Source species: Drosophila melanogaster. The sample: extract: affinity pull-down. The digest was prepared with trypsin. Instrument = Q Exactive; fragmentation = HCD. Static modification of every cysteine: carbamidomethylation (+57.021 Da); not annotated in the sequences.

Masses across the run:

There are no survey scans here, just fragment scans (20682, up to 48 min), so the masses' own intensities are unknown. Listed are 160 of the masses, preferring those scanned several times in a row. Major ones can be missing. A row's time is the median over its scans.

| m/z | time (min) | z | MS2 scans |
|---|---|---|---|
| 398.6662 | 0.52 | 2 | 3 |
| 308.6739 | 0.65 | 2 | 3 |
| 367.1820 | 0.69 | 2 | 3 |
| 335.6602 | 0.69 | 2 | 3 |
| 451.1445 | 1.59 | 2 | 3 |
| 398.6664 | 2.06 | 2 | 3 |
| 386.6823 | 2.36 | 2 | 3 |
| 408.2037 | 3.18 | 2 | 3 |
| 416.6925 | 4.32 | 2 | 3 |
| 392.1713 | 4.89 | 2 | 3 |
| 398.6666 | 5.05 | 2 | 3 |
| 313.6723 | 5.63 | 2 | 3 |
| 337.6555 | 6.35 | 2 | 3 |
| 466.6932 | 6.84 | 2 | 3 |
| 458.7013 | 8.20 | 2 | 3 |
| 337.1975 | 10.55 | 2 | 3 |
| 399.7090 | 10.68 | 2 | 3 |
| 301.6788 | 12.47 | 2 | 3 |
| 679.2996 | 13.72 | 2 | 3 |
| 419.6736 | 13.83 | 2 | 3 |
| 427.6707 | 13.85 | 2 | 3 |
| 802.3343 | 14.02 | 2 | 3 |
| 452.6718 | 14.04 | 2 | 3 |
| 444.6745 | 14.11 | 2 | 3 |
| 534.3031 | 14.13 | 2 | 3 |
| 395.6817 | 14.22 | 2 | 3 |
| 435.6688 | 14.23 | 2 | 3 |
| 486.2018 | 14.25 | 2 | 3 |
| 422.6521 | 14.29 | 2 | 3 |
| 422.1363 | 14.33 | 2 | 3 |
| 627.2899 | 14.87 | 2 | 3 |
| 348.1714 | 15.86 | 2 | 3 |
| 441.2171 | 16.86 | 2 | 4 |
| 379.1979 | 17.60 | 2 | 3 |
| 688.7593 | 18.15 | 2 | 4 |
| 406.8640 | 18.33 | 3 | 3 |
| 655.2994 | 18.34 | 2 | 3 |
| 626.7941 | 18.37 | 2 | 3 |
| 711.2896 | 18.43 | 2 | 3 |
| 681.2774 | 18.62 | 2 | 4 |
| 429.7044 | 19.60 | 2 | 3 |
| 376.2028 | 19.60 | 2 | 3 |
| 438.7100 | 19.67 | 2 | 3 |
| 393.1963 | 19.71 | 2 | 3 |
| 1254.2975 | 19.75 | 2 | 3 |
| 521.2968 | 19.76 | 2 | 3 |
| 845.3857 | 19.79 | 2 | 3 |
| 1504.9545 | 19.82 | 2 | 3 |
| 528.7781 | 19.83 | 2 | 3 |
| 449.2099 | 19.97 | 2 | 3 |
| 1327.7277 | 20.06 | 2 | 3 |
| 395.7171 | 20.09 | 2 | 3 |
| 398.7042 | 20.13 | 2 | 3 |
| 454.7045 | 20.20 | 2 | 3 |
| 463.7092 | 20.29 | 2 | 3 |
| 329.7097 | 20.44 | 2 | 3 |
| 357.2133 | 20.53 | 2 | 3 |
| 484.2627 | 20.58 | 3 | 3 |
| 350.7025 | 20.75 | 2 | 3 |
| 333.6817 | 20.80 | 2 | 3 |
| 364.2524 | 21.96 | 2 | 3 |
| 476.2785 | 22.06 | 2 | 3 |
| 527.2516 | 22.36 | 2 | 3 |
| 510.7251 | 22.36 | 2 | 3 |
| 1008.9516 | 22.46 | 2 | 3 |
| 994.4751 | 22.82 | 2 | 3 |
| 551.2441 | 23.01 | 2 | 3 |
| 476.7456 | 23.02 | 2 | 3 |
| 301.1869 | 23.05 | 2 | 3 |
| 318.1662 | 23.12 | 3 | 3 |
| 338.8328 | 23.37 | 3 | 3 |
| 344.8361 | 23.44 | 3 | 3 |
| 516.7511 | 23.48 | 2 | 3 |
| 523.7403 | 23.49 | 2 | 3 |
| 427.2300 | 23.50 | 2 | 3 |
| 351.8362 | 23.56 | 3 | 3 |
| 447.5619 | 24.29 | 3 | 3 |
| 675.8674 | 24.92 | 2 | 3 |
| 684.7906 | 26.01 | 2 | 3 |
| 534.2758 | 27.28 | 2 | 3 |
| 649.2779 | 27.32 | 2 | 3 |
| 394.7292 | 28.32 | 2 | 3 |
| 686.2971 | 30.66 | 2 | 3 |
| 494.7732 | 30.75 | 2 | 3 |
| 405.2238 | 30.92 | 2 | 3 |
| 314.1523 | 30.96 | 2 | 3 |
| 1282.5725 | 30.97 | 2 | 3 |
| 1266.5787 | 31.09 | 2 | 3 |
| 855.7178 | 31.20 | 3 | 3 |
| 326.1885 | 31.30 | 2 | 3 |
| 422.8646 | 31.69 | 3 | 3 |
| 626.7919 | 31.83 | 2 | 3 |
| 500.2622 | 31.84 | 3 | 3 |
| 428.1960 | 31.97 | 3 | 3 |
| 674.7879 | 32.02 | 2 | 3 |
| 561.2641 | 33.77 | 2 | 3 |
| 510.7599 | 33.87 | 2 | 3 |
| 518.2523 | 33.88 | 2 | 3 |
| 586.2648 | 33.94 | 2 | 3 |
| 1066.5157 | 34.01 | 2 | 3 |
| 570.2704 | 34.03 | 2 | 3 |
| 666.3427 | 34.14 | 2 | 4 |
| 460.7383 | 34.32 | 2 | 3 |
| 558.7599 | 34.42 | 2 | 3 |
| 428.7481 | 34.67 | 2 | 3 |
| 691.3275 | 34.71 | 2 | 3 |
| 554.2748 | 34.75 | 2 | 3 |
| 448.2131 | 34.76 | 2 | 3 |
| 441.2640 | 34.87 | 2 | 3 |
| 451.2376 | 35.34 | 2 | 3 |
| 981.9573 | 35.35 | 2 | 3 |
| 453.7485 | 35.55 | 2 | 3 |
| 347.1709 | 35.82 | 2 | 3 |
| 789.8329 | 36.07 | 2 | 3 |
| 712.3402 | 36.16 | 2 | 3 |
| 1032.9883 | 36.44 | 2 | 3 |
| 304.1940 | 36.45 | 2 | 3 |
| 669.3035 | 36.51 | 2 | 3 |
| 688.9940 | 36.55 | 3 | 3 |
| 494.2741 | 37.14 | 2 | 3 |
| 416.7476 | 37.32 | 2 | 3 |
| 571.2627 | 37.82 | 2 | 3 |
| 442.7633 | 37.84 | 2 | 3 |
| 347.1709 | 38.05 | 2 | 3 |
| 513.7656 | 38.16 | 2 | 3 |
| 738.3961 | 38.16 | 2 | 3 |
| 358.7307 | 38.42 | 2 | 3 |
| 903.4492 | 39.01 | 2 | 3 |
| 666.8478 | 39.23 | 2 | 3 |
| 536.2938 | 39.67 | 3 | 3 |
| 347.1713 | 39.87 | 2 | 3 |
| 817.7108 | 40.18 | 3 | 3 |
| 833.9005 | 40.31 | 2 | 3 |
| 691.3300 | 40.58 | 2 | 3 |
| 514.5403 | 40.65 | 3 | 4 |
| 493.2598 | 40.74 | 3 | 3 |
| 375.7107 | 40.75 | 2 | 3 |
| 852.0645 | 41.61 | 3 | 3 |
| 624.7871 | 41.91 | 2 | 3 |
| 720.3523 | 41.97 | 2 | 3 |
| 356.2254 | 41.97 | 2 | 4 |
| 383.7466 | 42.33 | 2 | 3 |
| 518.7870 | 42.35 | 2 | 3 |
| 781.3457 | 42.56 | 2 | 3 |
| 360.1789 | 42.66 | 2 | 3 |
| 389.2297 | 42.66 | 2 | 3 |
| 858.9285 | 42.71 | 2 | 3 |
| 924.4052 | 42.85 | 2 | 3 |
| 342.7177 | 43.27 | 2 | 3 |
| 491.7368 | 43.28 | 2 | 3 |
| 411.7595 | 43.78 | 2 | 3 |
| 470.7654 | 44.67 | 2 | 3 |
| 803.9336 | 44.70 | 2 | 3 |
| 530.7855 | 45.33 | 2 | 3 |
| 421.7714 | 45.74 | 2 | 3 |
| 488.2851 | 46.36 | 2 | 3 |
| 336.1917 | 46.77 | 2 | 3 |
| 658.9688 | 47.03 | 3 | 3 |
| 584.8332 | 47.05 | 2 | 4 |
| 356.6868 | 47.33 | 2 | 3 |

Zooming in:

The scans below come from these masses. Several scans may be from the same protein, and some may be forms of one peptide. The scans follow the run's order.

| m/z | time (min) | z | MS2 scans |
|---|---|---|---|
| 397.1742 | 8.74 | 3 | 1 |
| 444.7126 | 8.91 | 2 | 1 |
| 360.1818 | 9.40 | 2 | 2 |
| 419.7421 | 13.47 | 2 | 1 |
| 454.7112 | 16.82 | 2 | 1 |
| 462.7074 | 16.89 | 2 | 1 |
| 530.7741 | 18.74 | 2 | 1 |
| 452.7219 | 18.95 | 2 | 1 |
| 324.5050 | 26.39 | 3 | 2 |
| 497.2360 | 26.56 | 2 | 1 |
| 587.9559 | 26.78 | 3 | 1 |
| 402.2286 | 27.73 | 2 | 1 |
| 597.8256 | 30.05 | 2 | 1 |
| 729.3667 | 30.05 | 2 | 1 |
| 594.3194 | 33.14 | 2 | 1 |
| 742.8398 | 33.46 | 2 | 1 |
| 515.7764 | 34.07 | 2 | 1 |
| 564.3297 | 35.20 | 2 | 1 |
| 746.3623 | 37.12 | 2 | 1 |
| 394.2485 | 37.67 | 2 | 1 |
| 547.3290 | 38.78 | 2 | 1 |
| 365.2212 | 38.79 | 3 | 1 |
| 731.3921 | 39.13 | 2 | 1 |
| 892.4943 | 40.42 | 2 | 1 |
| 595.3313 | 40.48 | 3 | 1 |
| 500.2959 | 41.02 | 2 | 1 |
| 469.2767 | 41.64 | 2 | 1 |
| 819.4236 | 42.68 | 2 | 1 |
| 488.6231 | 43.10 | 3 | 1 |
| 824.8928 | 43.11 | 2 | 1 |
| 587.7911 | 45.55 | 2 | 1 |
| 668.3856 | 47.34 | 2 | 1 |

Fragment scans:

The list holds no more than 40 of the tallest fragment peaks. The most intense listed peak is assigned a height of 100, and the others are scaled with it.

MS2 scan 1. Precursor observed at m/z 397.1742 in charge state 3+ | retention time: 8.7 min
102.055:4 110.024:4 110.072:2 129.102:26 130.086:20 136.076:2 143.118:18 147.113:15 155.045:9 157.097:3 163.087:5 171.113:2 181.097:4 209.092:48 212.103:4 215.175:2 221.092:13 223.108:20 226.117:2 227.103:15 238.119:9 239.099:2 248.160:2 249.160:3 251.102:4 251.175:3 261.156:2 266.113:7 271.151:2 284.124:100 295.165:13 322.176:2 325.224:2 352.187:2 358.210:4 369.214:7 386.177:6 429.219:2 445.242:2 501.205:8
Assigned peaks: 147.113 (y1); 261.156 (y2); 358.210 (y3); 445.242 (y4); 271.151 (b2); 386.177 (b3); 501.205 (b4); 129.102 (y1-H2O); 130.086 (y1-NH3); 102.055 (imm(E))
Top candidate: RNDDEDSPNK [very strong, 99%]
Source protein: Large ribosomal subunit protein eL31 (RpL31, Q9V597)

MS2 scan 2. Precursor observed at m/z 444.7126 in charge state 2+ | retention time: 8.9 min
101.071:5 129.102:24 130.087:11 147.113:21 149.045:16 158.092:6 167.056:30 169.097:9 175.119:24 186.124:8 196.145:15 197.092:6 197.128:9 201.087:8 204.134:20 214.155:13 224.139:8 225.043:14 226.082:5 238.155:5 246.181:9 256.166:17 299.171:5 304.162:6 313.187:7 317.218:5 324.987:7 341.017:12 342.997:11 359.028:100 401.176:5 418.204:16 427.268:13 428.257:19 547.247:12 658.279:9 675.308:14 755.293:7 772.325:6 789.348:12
Assigned peaks: 175.119 (y1); 304.162 (y2); 418.204 (y3); 547.247 (y4); 675.308 (y5); 789.348 (y6); 158.092 (y1-NH3); 401.176 (y3-NH3); 658.279 (y5-NH3); 772.325 (y6-NH3); 197.092 (b2-NH3); 186.124 (a2); 101.071 (imm(Q))
Top candidate: VNQENER [very strong, 99%]
Source protein: Alpha-actinin, sarcomeric (Actn, P18091)

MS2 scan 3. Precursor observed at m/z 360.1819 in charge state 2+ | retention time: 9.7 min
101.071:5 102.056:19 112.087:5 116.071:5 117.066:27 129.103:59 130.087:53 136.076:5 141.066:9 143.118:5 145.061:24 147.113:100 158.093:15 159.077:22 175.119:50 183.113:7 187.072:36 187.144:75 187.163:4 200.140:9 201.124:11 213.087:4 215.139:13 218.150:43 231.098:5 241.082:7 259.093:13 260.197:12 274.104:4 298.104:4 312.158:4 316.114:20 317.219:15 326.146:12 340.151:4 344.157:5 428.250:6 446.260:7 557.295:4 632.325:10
Assigned peaks: 147.113 (y1); 218.150 (y2); 317.219 (y3); 446.260 (y4); 632.325 (y6); 145.061 (b2); 274.104 (b3); 129.103 (y1-H2O); 130.087 (y1-NH3); 200.140 (y2-H2O); 201.124 (y2-NH3); 428.250 (y4-H2O); 557.295 (y5-H2O); 117.066 (a2); 159.077 (GE-CO internal); 187.072 (GE internal); 231.098 (EE-CO internal); 241.082 (EE-H2O internal); 259.093 (EE internal); 298.104 (GEE-H2O internal); 316.114 (GEE internal); 102.056 (imm(E))
Top candidate: SGEEVAK [very strong, 99%]
Source protein: Rab GDP dissociation inhibitor (Gdi, Q9VLB7)

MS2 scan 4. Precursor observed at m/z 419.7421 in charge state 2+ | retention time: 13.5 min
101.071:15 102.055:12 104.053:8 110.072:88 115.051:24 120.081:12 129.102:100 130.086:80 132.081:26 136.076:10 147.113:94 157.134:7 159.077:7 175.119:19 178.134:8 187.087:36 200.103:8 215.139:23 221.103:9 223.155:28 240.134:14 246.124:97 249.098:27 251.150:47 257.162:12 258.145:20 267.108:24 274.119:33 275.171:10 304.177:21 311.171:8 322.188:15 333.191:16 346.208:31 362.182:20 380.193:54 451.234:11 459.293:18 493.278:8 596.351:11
Assigned peaks: 147.113 (y1); 275.171 (y2); 346.208 (y3); 459.293 (y4); 596.351 (y5); 380.193 (b3); 493.278 (b4); 129.102 (y1-H2O); 130.086 (y1-NH3); 257.162 (y2-H2O); 258.145 (y2-NH3); 362.182 (b3-H2O); 215.139 (a2); 200.103 (AQ internal); 223.155 (HL-CO internal); 249.098 (EH-H2O internal); 251.150 (HL internal); 267.108 (EH internal); 322.188 (HLA internal); 101.071 (imm(Q)); 102.055 (imm(E)); 110.072 (imm(H))
Top candidate: LEHLAQK [very strong, 99%]
Source protein: Alpha-actinin, sarcomeric (Actn, P18091)

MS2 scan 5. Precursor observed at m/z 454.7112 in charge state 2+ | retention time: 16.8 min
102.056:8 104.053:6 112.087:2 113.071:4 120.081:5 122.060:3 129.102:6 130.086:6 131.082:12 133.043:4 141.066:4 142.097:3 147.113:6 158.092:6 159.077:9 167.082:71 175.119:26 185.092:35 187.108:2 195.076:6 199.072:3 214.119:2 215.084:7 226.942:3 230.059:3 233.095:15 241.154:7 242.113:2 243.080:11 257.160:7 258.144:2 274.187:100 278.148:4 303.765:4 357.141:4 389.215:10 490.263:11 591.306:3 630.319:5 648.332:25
Assigned peaks: 175.119 (y1); 274.187 (y2); 389.215 (y3); 490.263 (y4); 591.306 (y5); 648.332 (y6); 158.092 (y1-NH3); 257.160 (y2-NH3); 630.319 (y6-H2O); 243.080 (b2-H2O); 102.056 (a1); 233.095 (a2); 131.082 (GT-CO internal); 141.066 (GT-H2O internal); 159.077 (GT internal); 104.053 (imm(M)); 112.087 (imm(R-NH3))
Top candidate: EMGTTDVR [very strong, 99%]
Source protein: Large ribosomal subunit protein eL31 (RpL31, Q9V597)

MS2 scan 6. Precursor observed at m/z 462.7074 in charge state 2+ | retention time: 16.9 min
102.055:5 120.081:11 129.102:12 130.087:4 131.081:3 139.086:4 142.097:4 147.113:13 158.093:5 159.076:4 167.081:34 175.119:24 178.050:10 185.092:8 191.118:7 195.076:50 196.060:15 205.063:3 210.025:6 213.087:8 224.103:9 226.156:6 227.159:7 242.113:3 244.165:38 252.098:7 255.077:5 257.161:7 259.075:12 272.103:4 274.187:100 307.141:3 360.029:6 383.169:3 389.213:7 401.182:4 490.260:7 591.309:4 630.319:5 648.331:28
Relative to scan 5, this peptide measures about 15.99 Da heavier. The peaks in common include that scan's y1, y2, y3, y4, y5 and y6.
Assigned peaks: 175.119 (y1); 274.187 (y2); 389.213 (y3); 490.260 (y4); 591.309 (y5); 648.331 (y6); 158.093 (y1-NH3); 257.161 (y2-NH3); 630.319 (y6-H2O); 213.087 (b2-CH4SO); 259.075 (b2-H2O); 102.055 (a1); 131.081 (GT-CO internal); 159.076 (GT internal); 205.063 (M(ox)G internal)
Top candidate: EM(ox)GTTDVR [very strong, 99%]
Source protein: Large ribosomal subunit protein eL31 (RpL31, Q9V597)

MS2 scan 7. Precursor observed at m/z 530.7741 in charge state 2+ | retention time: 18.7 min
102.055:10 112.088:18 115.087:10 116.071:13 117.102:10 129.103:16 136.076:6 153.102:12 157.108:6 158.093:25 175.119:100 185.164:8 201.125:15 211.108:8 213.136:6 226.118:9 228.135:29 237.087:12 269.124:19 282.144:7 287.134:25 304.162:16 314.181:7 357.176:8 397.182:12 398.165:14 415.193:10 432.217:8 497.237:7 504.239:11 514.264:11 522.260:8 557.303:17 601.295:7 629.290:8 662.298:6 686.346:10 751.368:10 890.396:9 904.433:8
Assigned peaks: 175.119 (y1); 304.162 (y2); 504.239 (y4); 904.433 (y8); 557.303 (b5); 686.346 (b6); 157.108 (y1-H2O); 158.093 (y1-NH3); 287.134 (y2-NH3); 522.260 (prec-NH3²⁺); 102.055 (imm(E)); 112.088 (imm(R-NH3))
Top candidate: RTALDEAER [very strong, 99%]
Source protein: Alpha-actinin, sarcomeric (Actn, P18091)

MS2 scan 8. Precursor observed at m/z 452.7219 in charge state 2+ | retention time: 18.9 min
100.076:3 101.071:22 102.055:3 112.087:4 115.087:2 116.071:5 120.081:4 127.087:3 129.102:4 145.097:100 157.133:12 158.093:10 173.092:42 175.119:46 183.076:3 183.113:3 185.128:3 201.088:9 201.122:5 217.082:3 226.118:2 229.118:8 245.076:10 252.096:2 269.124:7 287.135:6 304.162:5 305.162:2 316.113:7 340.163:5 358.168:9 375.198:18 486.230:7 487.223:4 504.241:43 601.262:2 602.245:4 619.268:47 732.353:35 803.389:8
Relative to scan 7, the neutral mass is about 156.10 Da lighter. Shared peaks include that scan's y1, y2 and y4.
Assigned peaks: 175.119 (y1); 304.162 (y2); 375.198 (y3); 504.241 (y4); 619.268 (y5); 732.353 (y6); 803.389 (y7); 173.092 (b2); 158.093 (y1-NH3); 287.135 (y2-NH3); 358.168 (y3-NH3); 486.230 (y4-H2O); 601.262 (y5-H2O); 602.245 (y5-NH3); 145.097 (a2); 157.133 (AL-CO internal); 183.076 (EA-H2O internal); 185.128 (AL internal); 201.088 (EA internal); 201.122 (LD-CO internal); 217.082 (DE-CO internal); 229.118 (LD internal); 245.076 (DE internal); 316.113 (DEA internal); 102.055 (imm(E)); 112.087 (imm(R-NH3))
Top candidate: TALDEAER [very strong, 99%]
Source protein: Alpha-actinin, sarcomeric (Actn, P18091)

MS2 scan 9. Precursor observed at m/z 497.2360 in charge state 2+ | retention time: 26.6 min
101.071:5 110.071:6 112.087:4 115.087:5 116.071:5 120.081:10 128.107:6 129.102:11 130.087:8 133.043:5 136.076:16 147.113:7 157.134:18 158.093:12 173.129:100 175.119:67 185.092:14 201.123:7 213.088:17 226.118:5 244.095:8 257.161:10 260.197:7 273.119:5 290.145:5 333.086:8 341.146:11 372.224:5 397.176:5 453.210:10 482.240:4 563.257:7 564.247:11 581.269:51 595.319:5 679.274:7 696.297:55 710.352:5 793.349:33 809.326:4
Assigned peaks: 175.119 (y1); 290.145 (y2); 453.210 (y3); 581.269 (y4); 696.297 (y5); 793.349 (y6); 397.176 (y6²⁺); 201.123 (b2); 158.093 (y1-NH3); 273.119 (y2-NH3); 563.257 (y4-H2O); 564.247 (y4-NH3); 679.274 (y5-NH3); 173.129 (a2); 185.092 (PD-CO internal); 213.088 (PD internal); 244.095 (DQ internal); 341.146 (PDQ internal); 101.071 (imm(Q)); 112.087 (imm(R-NH3)); 136.076 (imm(Y))
Top candidate: SLPDQYDR [very strong, 99%]
Source protein: Uricase (Uro, P16163)

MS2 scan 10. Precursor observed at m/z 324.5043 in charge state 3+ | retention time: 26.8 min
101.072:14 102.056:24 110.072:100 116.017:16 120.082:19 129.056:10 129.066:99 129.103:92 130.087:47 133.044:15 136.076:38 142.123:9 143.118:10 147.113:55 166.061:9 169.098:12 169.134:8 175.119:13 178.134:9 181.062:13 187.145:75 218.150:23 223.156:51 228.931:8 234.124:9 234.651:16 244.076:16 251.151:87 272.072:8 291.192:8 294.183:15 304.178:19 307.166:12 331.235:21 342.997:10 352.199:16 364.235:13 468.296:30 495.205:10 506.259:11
Assigned peaks: 147.113 (y1); 218.150 (y2); 331.235 (y3); 468.296 (y4); 234.651 (y4²⁺); 291.192 (y5²⁺); 129.103 (y1-H2O); 130.087 (y1-NH3); 272.072 (b2-H2O); 102.056 (a1); 352.199 (TIH internal); 364.235 (IHL internal); 110.072 (imm(H)); 133.044 (imm(C(cam)))
Top candidate: ECTIHLAK [strong, 95%]
Source protein: Large ribosomal subunit protein eL31 (RpL31, Q9V597)

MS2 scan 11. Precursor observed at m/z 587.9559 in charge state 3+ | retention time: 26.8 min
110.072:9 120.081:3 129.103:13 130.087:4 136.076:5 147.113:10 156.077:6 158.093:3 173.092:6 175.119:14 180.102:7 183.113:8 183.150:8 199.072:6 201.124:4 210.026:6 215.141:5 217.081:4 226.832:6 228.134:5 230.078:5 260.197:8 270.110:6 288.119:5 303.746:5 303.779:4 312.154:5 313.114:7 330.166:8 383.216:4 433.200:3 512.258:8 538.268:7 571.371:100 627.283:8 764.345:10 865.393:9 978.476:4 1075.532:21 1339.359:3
Assigned peaks: 175.119 (y1); 383.216 (y3); 512.258 (y4); 627.283 (y5); 764.345 (y6); 865.393 (y7); 433.200 (y7²⁺); 978.476 (y8); 1075.532 (y9); 538.268 (y9²⁺); 228.134 (b2); 158.093 (y1-NH3); 270.110 (DTA-H2O internal); 288.119 (DTA internal); 110.072 (imm(H))
Top candidate: INDTAATPLTHDEAHR [very strong, 99%]
Source protein: Z band alternatively spliced PDZ-motif protein 67, isoform G (Zasp67, Q9VT49)

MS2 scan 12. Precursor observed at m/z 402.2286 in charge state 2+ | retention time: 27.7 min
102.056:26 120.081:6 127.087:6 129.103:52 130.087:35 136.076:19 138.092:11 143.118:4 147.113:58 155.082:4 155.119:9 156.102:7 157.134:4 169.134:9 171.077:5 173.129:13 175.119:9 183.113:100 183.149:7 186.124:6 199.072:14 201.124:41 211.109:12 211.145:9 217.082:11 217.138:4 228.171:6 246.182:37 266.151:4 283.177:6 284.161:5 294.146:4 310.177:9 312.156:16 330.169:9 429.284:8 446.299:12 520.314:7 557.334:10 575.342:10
Assigned peaks: 147.113 (y1); 246.182 (y2); 446.299 (y4); 575.342 (y5); 129.103 (y1-H2O); 130.087 (y1-NH3); 228.171 (y2-H2O); 557.334 (y5-H2O); 211.109 (b2-H2O); 102.056 (a1); 201.124 (a2); 330.169 (a3)
Top candidate: EVESIVK [very strong, 98%]
Source protein: Alpha-actinin, sarcomeric (Actn, P18091)

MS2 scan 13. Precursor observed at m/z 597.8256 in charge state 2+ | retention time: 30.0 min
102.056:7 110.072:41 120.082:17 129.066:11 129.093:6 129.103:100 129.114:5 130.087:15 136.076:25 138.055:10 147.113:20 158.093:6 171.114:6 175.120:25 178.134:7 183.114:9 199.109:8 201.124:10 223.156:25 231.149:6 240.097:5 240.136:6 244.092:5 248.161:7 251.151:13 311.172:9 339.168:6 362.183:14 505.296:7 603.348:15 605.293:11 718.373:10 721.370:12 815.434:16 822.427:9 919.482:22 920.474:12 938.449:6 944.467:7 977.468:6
Assigned peaks: 147.113 (y1); 248.161 (y2); 505.296 (y5); 721.370 (y7); 822.427 (y8); 919.482 (y9); 129.103 (y1-H2O); 130.087 (y1-NH3); 102.056 (imm(E)); 120.082 (imm(F))
Top candidate: KFPTSEGSLTK [strong, 90%]
Source protein: Z band alternatively spliced PDZ-motif protein 67, isoform G (Zasp67, Q9VT49)

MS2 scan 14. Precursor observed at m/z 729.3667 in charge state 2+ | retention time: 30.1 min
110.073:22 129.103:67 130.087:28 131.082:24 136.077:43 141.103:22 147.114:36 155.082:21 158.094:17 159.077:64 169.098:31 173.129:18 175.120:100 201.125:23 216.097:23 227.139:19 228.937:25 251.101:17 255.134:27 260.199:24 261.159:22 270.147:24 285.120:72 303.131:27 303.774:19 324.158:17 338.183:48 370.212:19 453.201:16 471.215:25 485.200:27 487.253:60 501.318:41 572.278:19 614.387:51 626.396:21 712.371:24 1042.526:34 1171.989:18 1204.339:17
Assigned peaks: 147.114 (y1); 261.159 (y2); 487.253 (y4); 1042.526 (y10); 159.077 (b2); 216.097 (b3); 303.131 (b4); 129.103 (y1-H2O); 130.087 (y1-NH3); 285.120 (b4-H2O); 131.082 (a2)
Top candidate: SAGSIPGVNSTPENK [strong, 95%]
Source protein: Embryonic polarity protein dorsal (dl, P15330)

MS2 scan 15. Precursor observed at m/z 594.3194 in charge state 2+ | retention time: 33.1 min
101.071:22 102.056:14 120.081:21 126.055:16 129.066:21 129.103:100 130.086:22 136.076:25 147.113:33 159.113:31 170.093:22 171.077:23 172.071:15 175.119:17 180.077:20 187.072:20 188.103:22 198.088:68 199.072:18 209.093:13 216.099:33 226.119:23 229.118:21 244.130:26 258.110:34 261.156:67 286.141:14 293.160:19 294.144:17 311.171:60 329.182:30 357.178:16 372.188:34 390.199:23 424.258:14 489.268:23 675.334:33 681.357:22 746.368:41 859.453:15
Assigned peaks: 147.113 (y1); 261.156 (y2); 390.199 (y3); 489.268 (y4); 675.334 (y6); 746.368 (y7); 859.453 (y8); 216.099 (b2); 329.182 (b3); 129.103 (y1-H2O); 130.086 (y1-NH3); 244.130 (y2-NH3); 372.188 (y3-H2O); 198.088 (b2-H2O); 199.072 (b2-NH3); 311.171 (b3-H2O); 424.258 (b4-H2O); 681.357 (b7-H2O); 101.071 (a1); 188.103 (a2); 129.066 (AG internal); 187.072 (GE internal); 229.118 (EV internal); 258.110 (AGE internal); 286.141 (GEV internal); 357.178 (AGEV internal); 102.056 (imm(E))
Top candidate: QSIIAGEVENK [very strong, 99%]
Source protein: Trans-1,2-dihydrobenzene-1,2-diol dehydrogenase (Dmel\CG3609, Q9VQB4)

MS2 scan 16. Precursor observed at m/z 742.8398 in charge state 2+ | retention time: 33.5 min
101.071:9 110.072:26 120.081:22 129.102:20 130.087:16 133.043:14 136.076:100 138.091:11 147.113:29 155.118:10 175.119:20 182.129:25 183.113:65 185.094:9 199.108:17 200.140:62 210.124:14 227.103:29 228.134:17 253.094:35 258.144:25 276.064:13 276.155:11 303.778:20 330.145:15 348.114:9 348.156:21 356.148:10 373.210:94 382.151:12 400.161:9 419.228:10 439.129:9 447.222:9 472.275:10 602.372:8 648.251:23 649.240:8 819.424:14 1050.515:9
Assigned peaks: 147.113 (y1); 276.155 (y2); 373.210 (y3); 472.275 (y4); 819.424 (y7); 228.134 (b2); 129.102 (y1-H2O); 130.087 (y1-NH3); 258.144 (y2-H2O); 210.124 (b2-H2O); 648.251 (b5-H2O); 101.071 (a1); 200.140 (a2); 185.094 (PS internal); 199.108 (PE-CO internal); 227.103 (PE internal); 276.064 (CD internal); 330.145 (PSY-H2O internal); 348.156 (PSY internal); 439.129 (YCD internal); 447.222 (PSYV internal); 133.043 (imm(C(cam))); 136.076 (imm(Y))
Top candidate: QVYCDPSYVPEK [very strong, 99%]
Source protein: Rab GDP dissociation inhibitor (Gdi, Q9VLB7)

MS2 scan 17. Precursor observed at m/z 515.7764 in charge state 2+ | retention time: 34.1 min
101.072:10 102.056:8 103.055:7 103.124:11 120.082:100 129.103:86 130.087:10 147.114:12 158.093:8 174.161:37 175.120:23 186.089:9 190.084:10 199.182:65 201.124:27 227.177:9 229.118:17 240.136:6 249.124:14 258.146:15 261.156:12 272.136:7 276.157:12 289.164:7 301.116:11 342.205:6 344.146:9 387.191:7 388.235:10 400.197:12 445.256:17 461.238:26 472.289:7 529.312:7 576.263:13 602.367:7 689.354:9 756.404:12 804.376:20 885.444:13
Assigned peaks: 147.114 (y1); 276.157 (y2); 461.238 (y4); 576.263 (y5); 689.354 (y6); 804.376 (y7); 227.177 (b2); 342.205 (b3); 129.103 (y1-H2O); 130.087 (y1-NH3); 258.146 (y2-H2O); 387.191 (y3-NH3); 199.182 (a2); 301.116 (DGQ internal); 344.146 (DID internal); 101.072 (imm(Q)); 102.056 (imm(E))
Top candidate: LIDIDGQEK [very strong, 99%]
Source protein: Trans-1,2-dihydrobenzene-1,2-diol dehydrogenase (Dmel\CG3609, Q9VQB4)

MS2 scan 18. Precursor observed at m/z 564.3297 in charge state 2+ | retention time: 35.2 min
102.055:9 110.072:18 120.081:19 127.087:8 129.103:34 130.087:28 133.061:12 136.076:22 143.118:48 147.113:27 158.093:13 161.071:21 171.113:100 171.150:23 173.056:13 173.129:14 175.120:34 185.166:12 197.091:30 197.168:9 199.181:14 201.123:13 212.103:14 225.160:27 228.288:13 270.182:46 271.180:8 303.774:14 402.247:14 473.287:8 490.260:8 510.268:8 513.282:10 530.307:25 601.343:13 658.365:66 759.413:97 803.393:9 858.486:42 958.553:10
Assigned peaks: 175.120 (y1); 402.247 (y4); 473.287 (y5); 530.307 (y6); 601.343 (y7); 658.365 (y8); 759.413 (y9); 858.486 (y10); 171.113 (b2); 270.182 (b3); 158.093 (y1-NH3); 513.282 (y6-NH3); 143.118 (a2); 173.129 (VT-CO internal); 201.123 (VT internal)
Top candidate: VAVVTGAGAGLGR [very strong, 99%]
Source protein: Peroxisomal multifunctional enzyme type 2 (Mfe2, Q9VXJ0)

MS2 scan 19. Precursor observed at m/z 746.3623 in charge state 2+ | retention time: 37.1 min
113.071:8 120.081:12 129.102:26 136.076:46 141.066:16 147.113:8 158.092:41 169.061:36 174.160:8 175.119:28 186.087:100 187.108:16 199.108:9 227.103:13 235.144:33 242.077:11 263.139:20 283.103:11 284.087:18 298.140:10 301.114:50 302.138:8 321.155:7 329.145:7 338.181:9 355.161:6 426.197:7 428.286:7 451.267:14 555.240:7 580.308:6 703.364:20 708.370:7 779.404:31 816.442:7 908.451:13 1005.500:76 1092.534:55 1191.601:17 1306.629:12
Assigned peaks: 175.119 (y1); 338.181 (y2); 451.267 (y3); 580.308 (y4); 708.370 (y5); 779.404 (y6); 908.451 (y7); 1005.500 (y8); 1092.534 (y9); 1191.601 (y10); 1306.629 (y11); 186.087 (b2); 301.114 (b3); 321.155 (y2-NH3); 169.061 (b2-NH3); 283.103 (b3-H2O); 284.087 (b3-NH3); 158.092 (a2); 187.108 (VS internal); 199.108 (PE-CO internal); 227.103 (PE internal); 298.140 (PEA internal); 329.145 (EAQ internal); 426.197 (PEAQ internal); 555.240 (PEAQE internal); 136.076 (imm(Y))
Top candidate: NADVSPEAQELYR [strong, 90%]
Source protein: LSM12 homolog A (Lsm12a, Q9VYR0)

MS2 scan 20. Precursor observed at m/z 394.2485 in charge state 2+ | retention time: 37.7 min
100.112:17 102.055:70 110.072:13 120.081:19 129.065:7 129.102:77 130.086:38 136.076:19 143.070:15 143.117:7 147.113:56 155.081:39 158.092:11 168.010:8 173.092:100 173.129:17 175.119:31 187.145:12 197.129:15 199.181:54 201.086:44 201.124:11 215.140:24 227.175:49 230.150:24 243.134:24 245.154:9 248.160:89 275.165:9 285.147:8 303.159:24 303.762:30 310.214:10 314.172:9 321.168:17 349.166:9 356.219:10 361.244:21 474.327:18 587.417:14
Assigned peaks: 147.113 (y1); 248.160 (y2); 361.244 (y3); 474.327 (y4); 587.417 (y5); 201.086 (b2); 314.172 (b3); 129.102 (y1-H2O); 130.086 (y1-NH3); 230.150 (y2-H2O); 173.092 (a2); 356.219 (ELL internal); 102.055 (imm(E))
Top candidate: AELLITK [very strong, 99%]
Source protein: LD45860p (REG, Q9V3P3)

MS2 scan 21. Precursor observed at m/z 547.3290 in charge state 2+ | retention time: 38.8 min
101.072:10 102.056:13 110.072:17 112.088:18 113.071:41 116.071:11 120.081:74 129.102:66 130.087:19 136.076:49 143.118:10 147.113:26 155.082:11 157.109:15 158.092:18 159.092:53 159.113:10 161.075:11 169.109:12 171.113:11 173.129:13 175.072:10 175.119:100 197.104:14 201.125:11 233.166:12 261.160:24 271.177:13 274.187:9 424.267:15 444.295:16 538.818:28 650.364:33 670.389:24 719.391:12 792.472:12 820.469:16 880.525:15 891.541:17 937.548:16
Assigned peaks: 175.119 (y1); 274.187 (y2); 444.295 (y4); 670.389 (y6); 880.525 (y8); 937.548 (y9); 424.267 (b4); 261.160 (b5²⁺); 650.364 (b6); 820.469 (b8); 157.109 (y1-H2O); 158.092 (y1-NH3); 197.104 (b2-NH3); 792.472 (a8); 538.818 (prec-NH3²⁺); 102.056 (imm(E)); 112.088 (imm(R-NH3))
Top candidate: RGPLPEVAVR [very strong, 99%]
Source protein: Bifunctional purine biosynthesis protein ATIC (BEST:GH11240, Q9VC18)

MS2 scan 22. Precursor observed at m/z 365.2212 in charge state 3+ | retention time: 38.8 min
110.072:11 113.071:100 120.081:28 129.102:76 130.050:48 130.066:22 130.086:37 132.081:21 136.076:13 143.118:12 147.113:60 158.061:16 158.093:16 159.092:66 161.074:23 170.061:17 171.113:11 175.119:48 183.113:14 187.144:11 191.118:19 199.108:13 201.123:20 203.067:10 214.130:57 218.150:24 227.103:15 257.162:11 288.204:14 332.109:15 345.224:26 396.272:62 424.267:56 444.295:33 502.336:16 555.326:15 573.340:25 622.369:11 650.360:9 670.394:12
Same neutral mass as scan 21, in a different charge state and at about the same time. Shared peaks include scan 21's b4, b6, y1, y4 and y6.
Assigned peaks: 175.119 (y1); 345.224 (y3); 444.295 (y4); 573.340 (y5); 670.394 (y6); 214.130 (b2); 424.267 (b4); 650.360 (b6); 158.093 (y1-NH3); 257.162 (y2-NH3); 555.326 (y5-H2O); 396.272 (a4); 622.369 (a6)
Top candidate: RGPLPEVAVR [very strong, 99%]
Source protein: Bifunctional purine biosynthesis protein ATIC (BEST:GH11240, Q9VC18)

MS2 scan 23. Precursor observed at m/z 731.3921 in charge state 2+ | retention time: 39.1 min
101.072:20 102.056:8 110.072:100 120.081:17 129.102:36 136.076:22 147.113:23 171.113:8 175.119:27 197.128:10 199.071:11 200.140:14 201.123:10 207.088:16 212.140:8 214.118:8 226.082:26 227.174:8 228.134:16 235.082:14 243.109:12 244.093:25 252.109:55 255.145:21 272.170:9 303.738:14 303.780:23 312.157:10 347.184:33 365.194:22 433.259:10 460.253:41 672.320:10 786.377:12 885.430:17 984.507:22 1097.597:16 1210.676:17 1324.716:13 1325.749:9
Assigned peaks: 175.119 (y1); 272.170 (y2); 460.253 (y4); 672.320 (y6); 786.377 (y7); 885.430 (y8); 984.507 (y9); 1097.597 (y10); 1210.676 (y11); 1324.716 (y12); 252.109 (b2); 365.194 (b3); 255.145 (y2-NH3); 235.082 (b2-NH3); 347.184 (b3-H2O); 200.140 (NL-CO internal); 214.118 (VN internal); 227.174 (LI internal); 228.134 (NL internal); 110.072 (imm(H))
Top candidate: HNLIVVNPDTSPR [very strong, 99%]
Source protein: S-formylglutathione hydrolase (CG4390-RB, C6SUZ3)

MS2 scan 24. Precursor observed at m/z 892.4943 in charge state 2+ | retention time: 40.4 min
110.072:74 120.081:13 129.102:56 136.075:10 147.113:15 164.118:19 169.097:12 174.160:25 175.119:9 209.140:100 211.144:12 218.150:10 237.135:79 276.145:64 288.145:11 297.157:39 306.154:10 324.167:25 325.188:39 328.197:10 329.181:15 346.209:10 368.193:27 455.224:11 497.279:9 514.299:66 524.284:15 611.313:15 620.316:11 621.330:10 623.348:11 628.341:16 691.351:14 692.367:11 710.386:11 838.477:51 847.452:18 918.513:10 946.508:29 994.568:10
Assigned peaks: 147.113 (y1); 218.150 (y2); 346.209 (y3); 514.299 (y5); 628.341 (y6); 838.477 (y8); 994.568 (y10); 237.135 (b2); 324.167 (b3); 620.316 (b7); 691.351 (b8); 946.508 (b11); 129.102 (y1-H2O); 328.197 (y3-H2O); 329.181 (y3-NH3); 611.313 (y6-NH3); 306.154 (b3-H2O); 209.140 (a2); 918.513 (a11); 169.097 (PA internal); 211.144 (PL internal); 297.157 (PAQ internal); 325.188 (PLN internal); 368.193 (PAQA internal); 110.072 (imm(H))
Top candidate: HVSPAGAAVGVPLNPAQAK [very strong, 99%]
Source protein: Bifunctional purine biosynthesis protein ATIC (BEST:GH11240, Q9VC18)

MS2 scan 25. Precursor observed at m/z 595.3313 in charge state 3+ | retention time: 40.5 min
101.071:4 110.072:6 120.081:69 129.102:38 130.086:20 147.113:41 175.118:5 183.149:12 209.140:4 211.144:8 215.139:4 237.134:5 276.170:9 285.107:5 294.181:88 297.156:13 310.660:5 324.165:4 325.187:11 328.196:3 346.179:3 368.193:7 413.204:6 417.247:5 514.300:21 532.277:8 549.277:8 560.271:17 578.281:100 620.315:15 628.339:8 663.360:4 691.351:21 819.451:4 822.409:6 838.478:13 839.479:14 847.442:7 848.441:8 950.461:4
The same neutral mass as scan 24, at another charge and at about the same time. Recurring here: that scan's b2, b3, b7, b8, y1, y5, y6 and y8.
Assigned peaks: 147.113 (y1); 417.247 (y4); 514.300 (y5); 628.339 (y6); 838.478 (y8); 237.134 (b2); 324.165 (b3); 549.277 (b6); 620.315 (b7); 310.660 (b7²⁺); 691.351 (b8); 346.179 (b8²⁺); 847.442 (b10); 819.451 (b18²⁺); 129.102 (y1-H2O); 130.086 (y1-NH3); 328.196 (y3-H2O); 209.140 (a2); 663.360 (a8); 297.156 (PAQ internal); 325.187 (PLN internal); 368.193 (PAQA internal); 101.071 (imm(Q)); 110.072 (imm(H)); 848.441 (b10 iso1)
Top candidate: HVSPAGAAVGVPLNPAQAK [very strong, 99%]
Source protein: Bifunctional purine biosynthesis protein ATIC (BEST:GH11240, Q9VC18)

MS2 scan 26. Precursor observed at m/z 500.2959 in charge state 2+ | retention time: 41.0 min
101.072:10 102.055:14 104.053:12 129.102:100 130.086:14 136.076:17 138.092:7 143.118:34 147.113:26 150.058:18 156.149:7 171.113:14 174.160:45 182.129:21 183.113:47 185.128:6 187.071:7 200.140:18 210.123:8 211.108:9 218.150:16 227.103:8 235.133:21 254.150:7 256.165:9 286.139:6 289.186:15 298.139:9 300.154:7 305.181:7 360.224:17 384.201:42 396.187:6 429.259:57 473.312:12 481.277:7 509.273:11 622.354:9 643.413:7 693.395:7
Assigned peaks: 147.113 (y1); 218.150 (y2); 289.186 (y3); 360.224 (y4); 473.312 (y5); 643.413 (y7); 129.102 (y1-H2O); 130.086 (y1-NH3); 210.123 (b2-H2O); 211.108 (b2-NH3); 396.187 (b4-H2O); 509.273 (b5-H2O); 622.354 (b6-H2O); 693.395 (b7-H2O); 101.072 (a1); 200.140 (a2); 256.165 (LAA internal); 286.139 (VEG internal); 300.154 (EGI internal); 102.055 (imm(E))
Top candidate: QVEGILAAAK [very strong, 99%]
Source protein: Trans-1,2-dihydrobenzene-1,2-diol dehydrogenase (Dmel\CG3609, Q9VQB4)

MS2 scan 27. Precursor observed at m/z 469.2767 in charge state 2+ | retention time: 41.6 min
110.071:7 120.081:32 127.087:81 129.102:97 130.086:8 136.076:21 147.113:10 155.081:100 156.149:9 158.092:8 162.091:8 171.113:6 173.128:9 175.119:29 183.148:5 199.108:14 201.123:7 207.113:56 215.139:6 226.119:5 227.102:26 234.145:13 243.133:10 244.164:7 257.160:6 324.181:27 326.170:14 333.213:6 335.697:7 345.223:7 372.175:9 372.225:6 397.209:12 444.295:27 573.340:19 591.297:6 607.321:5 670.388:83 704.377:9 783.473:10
Compared with scan 22, the neutral mass is about 156.10 Da lighter. Recurring here: scan 22's y1, y3, y4, y5 and y6.
Assigned peaks: 175.119 (y1); 345.223 (y3); 444.295 (y4); 573.340 (y5); 670.388 (y6); 335.697 (y6²⁺); 783.473 (y7); 155.081 (b2); 158.092 (y1-NH3); 257.160 (y2-NH3); 127.087 (a2); 171.113 (VA internal); 199.108 (PE-CO internal); 227.102 (PE internal); 326.170 (PEV internal); 397.209 (PEVA internal)
Top candidate: GPLPEVAVR [very strong, 99%]
Source protein: Bifunctional purine biosynthesis protein ATIC (BEST:GH11240, Q9VC18)

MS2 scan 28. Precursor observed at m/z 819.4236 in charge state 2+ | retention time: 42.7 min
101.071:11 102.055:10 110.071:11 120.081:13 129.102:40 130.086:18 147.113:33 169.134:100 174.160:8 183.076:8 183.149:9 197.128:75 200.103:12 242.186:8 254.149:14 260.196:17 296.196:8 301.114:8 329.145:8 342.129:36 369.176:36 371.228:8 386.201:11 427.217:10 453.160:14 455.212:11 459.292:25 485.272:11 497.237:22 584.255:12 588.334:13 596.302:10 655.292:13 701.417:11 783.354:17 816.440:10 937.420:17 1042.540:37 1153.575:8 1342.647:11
Assigned peaks: 147.113 (y1); 260.196 (y2); 459.292 (y4); 588.334 (y5); 701.417 (y6); 816.440 (y7); 1042.540 (y9); 1342.647 (y12); 197.128 (b2); 296.196 (b3); 596.302 (b6); 937.420 (b9); 129.102 (y1-H2O); 130.086 (y1-NH3); 242.186 (y2-H2O); 371.228 (y3-NH3); 1153.575 (y10-NH3); 169.134 (a2); 200.103 (AQ internal); 254.149 (PVG internal); 301.114 (GDQ internal); 329.145 (EAQ internal); 342.129 (PED internal); 369.176 (PVGD internal); 455.212 (PEDI internal); 497.237 (PVGDQ internal); 584.255 (PEDIE internal); 655.292 (PEDIEA internal); 101.071 (imm(Q)); 102.055 (imm(E))
Top candidate: VPVGDQPEDIEAQIK [very strong, 99%]
Source protein: dynamin GTPase (Drp1, Q8IHG0)

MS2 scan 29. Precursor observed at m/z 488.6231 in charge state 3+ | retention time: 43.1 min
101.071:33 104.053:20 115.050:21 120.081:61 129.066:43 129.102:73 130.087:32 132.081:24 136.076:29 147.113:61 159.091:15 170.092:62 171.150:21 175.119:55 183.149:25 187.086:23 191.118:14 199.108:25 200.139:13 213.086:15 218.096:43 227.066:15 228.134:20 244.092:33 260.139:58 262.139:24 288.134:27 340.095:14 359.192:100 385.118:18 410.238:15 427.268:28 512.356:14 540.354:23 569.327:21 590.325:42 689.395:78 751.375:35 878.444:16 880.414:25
Assigned peaks: 147.113 (y1); 262.139 (y2); 359.192 (y3); 569.327 (y5); 200.139 (b2); 427.268 (b4); 540.354 (b5); 129.102 (y1-H2O); 130.087 (y1-NH3); 410.238 (b4-NH3); 512.356 (a5); 228.134 (LGG internal); 101.071 (imm(Q))
Top candidate: KANIILGGQPLPDK [very strong, 99%]
Source protein: Succinate-semialdehyde dehydrogenase (Ssadh, Q9VBP6)

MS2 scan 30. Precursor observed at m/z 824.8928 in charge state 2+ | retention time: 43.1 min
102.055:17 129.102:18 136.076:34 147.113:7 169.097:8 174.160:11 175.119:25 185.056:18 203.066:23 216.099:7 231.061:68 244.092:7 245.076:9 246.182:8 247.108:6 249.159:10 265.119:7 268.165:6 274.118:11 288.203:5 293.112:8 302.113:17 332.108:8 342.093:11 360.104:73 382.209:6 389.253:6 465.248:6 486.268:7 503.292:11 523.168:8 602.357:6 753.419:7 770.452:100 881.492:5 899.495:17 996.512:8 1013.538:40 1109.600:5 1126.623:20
Assigned peaks: 175.119 (y1); 288.203 (y2); 389.253 (y3); 503.292 (y4); 602.357 (y5); 770.452 (y7); 899.495 (y8); 1013.538 (y9); 1126.623 (y10); 231.061 (b2); 360.104 (b3); 523.168 (b4); 486.268 (y4-NH3); 753.419 (y7-NH3); 881.492 (y8-H2O); 996.512 (y9-NH3); 1109.600 (y10-NH3); 342.093 (b3-H2O); 203.066 (a2); 332.108 (a3); 169.097 (PA internal); 216.099 (NT internal); 244.092 (NE internal); 245.076 (DE internal); 265.119 (EY-CO internal); 268.165 (PAV internal); 293.112 (EY internal); 382.209 (PAVN internal); 102.055 (imm(E)); 136.076 (imm(Y))
Top candidate: DDEYLNEPAVNTIR [very strong, 99%]
Source protein: Rab GDP dissociation inhibitor (Gdi, Q9VLB7)

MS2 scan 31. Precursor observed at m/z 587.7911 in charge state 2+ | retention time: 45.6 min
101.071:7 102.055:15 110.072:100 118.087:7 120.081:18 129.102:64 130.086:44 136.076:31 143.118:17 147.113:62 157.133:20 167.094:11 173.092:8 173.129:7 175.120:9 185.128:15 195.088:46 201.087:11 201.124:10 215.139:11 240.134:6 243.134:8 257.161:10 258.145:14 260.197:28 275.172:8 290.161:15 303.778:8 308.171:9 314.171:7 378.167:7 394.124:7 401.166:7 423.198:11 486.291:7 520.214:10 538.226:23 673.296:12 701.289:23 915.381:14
Assigned peaks: 147.113 (y1); 260.197 (y2); 195.088 (b2); 308.171 (b3); 423.198 (b4); 538.226 (b5); 701.289 (b6); 915.381 (b8); 129.102 (y1-H2O); 130.086 (y1-NH3); 290.161 (b3-H2O); 520.214 (b5-H2O); 167.094 (a2); 673.296 (a6); 378.167 (DYV internal); 394.124 (DDY internal); 401.166 (GIDD internal); 110.072 (imm(H)); 136.076 (imm(Y))
Top candidate: HGIDDYVDIK [very strong, 99%]
Source protein: Succinate-semialdehyde dehydrogenase (Ssadh, Q9VBP6)

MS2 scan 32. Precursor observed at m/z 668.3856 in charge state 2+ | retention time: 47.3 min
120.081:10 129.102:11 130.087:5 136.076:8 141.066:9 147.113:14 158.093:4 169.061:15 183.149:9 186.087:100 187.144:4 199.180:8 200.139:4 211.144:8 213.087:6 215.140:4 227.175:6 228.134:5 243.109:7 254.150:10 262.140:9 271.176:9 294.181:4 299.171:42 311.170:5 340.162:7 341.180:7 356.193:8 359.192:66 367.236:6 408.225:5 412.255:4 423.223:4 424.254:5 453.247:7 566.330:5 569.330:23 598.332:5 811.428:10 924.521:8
Compared with scan 29, the neutral mass is about 128.09 Da lighter. Recurring here: scan 29's y1, y2, y3 and y5. Shifted by that mass: that scan's b4 to 299.171 (b3 here), b5 to 412.255 (b4 here).
Assigned peaks: 147.113 (y1); 262.140 (y2); 359.192 (y3); 569.330 (y5); 811.428 (y8); 924.521 (y9); 186.087 (b2); 299.171 (b3); 412.255 (b4); 129.102 (y1-H2O); 130.087 (y1-NH3); 341.180 (y3-H2O); 169.061 (b2-NH3); 158.093 (a2); 271.176 (a3); 183.149 (PL-CO internal); 199.180 (II-CO internal); 200.139 (NI-CO internal); 211.144 (PL internal); 213.087 (PD internal); 227.175 (II internal); 228.134 (NI internal); 243.109 (GGQ internal); 340.162 (GGQP internal); 356.193 (LGGQ internal); 423.223 (PLPD internal)
Top candidate: ANIILGGQPLPDK [very strong, 99%]
Source protein: Succinate-semialdehyde dehydrogenase (Ssadh, Q9VBP6)

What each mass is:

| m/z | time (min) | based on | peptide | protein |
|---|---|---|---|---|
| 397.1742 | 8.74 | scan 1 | RNDDEDSPNK | RpL31 |
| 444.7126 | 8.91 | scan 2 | VNQENER | Actn |
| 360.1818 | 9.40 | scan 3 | SGEEVAK | Gdi |
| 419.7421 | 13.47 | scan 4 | LEHLAQK | Actn |
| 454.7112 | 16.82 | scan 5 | EMGTTDVR | RpL31 |
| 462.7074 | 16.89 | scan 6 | EM(ox)GTTDVR | RpL31 |
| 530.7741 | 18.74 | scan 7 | RTALDEAER | Actn |
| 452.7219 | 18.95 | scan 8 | TALDEAER | Actn |
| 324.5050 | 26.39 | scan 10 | ECTIHLAK | RpL31 |
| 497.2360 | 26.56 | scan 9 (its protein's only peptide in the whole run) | SLPDQYDR | Uro (rests on one peptide) |
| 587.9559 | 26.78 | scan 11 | INDTAATPLTHDEAHR | Zasp67 |
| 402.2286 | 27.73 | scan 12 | EVESIVK | Actn |
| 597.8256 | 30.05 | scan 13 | KFPTSEGSLTK | Zasp67 |
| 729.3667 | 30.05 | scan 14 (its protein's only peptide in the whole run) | SAGSIPGVNSTPENK | dl (rests on one peptide) |
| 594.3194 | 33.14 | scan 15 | QSIIAGEVENK | Trans-1,2-dihydrobenzene-1,2-diol dehydrogenase (Q9VQB4) |
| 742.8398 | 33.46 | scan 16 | QVYCDPSYVPEK | Gdi |
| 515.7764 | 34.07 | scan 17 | LIDIDGQEK | Trans-1,2-dihydrobenzene-1,2-diol dehydrogenase (Q9VQB4) |
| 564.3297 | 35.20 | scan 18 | VAVVTGAGAGLGR | Mfe2 |
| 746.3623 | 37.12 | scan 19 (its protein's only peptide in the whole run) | NADVSPEAQELYR | Lsm12a (rests on one peptide) |
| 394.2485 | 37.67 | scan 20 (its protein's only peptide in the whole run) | AELLITK | REG (rests on one peptide) |
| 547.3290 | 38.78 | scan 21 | RGPLPEVAVR | Bifunctional purine biosynthesis protein ATIC (Q9VC18) |
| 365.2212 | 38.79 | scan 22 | RGPLPEVAVR | Bifunctional purine biosynthesis protein ATIC (Q9VC18) |
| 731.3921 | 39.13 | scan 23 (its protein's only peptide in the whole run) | HNLIVVNPDTSPR | S-formylglutathione hydrolase (C6SUZ3) (rests on one peptide) |
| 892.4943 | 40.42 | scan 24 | HVSPAGAAVGVPLNPAQAK | Bifunctional purine biosynthesis protein ATIC (Q9VC18) |
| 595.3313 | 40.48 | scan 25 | HVSPAGAAVGVPLNPAQAK | Bifunctional purine biosynthesis protein ATIC (Q9VC18) |
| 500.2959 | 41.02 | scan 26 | QVEGILAAAK | Trans-1,2-dihydrobenzene-1,2-diol dehydrogenase (Q9VQB4) |
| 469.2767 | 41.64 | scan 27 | GPLPEVAVR | Bifunctional purine biosynthesis protein ATIC (Q9VC18) |
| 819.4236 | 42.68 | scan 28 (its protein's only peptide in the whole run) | VPVGDQPEDIEAQIK | Drp1 (rests on one peptide) |
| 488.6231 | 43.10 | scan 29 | KANIILGGQPLPDK | Ssadh |
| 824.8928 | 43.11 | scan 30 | DDEYLNEPAVNTIR | Gdi |
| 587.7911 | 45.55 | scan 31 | HGIDDYVDIK | Ssadh |
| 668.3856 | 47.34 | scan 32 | ANIILGGQPLPDK | Ssadh |

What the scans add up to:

- Scans 1, 5, 6 and 10: 3 peptides of Large ribosomal subunit protein eL31 (RpL31, Q9V597). These scans cover residues 21-28, 53-60 and 89-98 of its 124 residues.
- Scans 2, 4, 7, 8 and 12: 5 peptides of Alpha-actinin, sarcomeric (Actn, P18091). These scans cover residues 300-306, 424-430, 526-534 and 606-612 of its 924 residues.
- Scans 3, 16 and 30: 3 peptides of Rab GDP dissociation inhibitor (Gdi, Q9VLB7). These scans cover residues 193-206, 270-276 and 279-290 of its 443 residues.
- Scans 11 and 13: 2 peptides of Z band alternatively spliced PDZ-motif protein 67, isoform G (Zasp67, Q9VT49). These scans cover residues 54-69 and 96-106 of its 730 residues.
- Scans 15, 17 and 26: 3 peptides of Trans-1,2-dihydrobenzene-1,2-diol dehydrogenase (Dmel\CG3609, Q9VQB4). These scans cover residues 107-116, 259-267 and 295-305 of its 335 residues.
- Scans 21, 22, 24, 25 and 27: 3 peptides of Bifunctional purine biosynthesis protein ATIC (BEST:GH11240, Q9VC18). These scans cover residues 265-283 and 405-414 of its 590 residues.
- Scans 29, 31 and 32: 3 peptides of Succinate-semialdehyde dehydrogenase (Ssadh, Q9VBP6). These scans cover residues 373-386 and 490-499 of its 509 residues.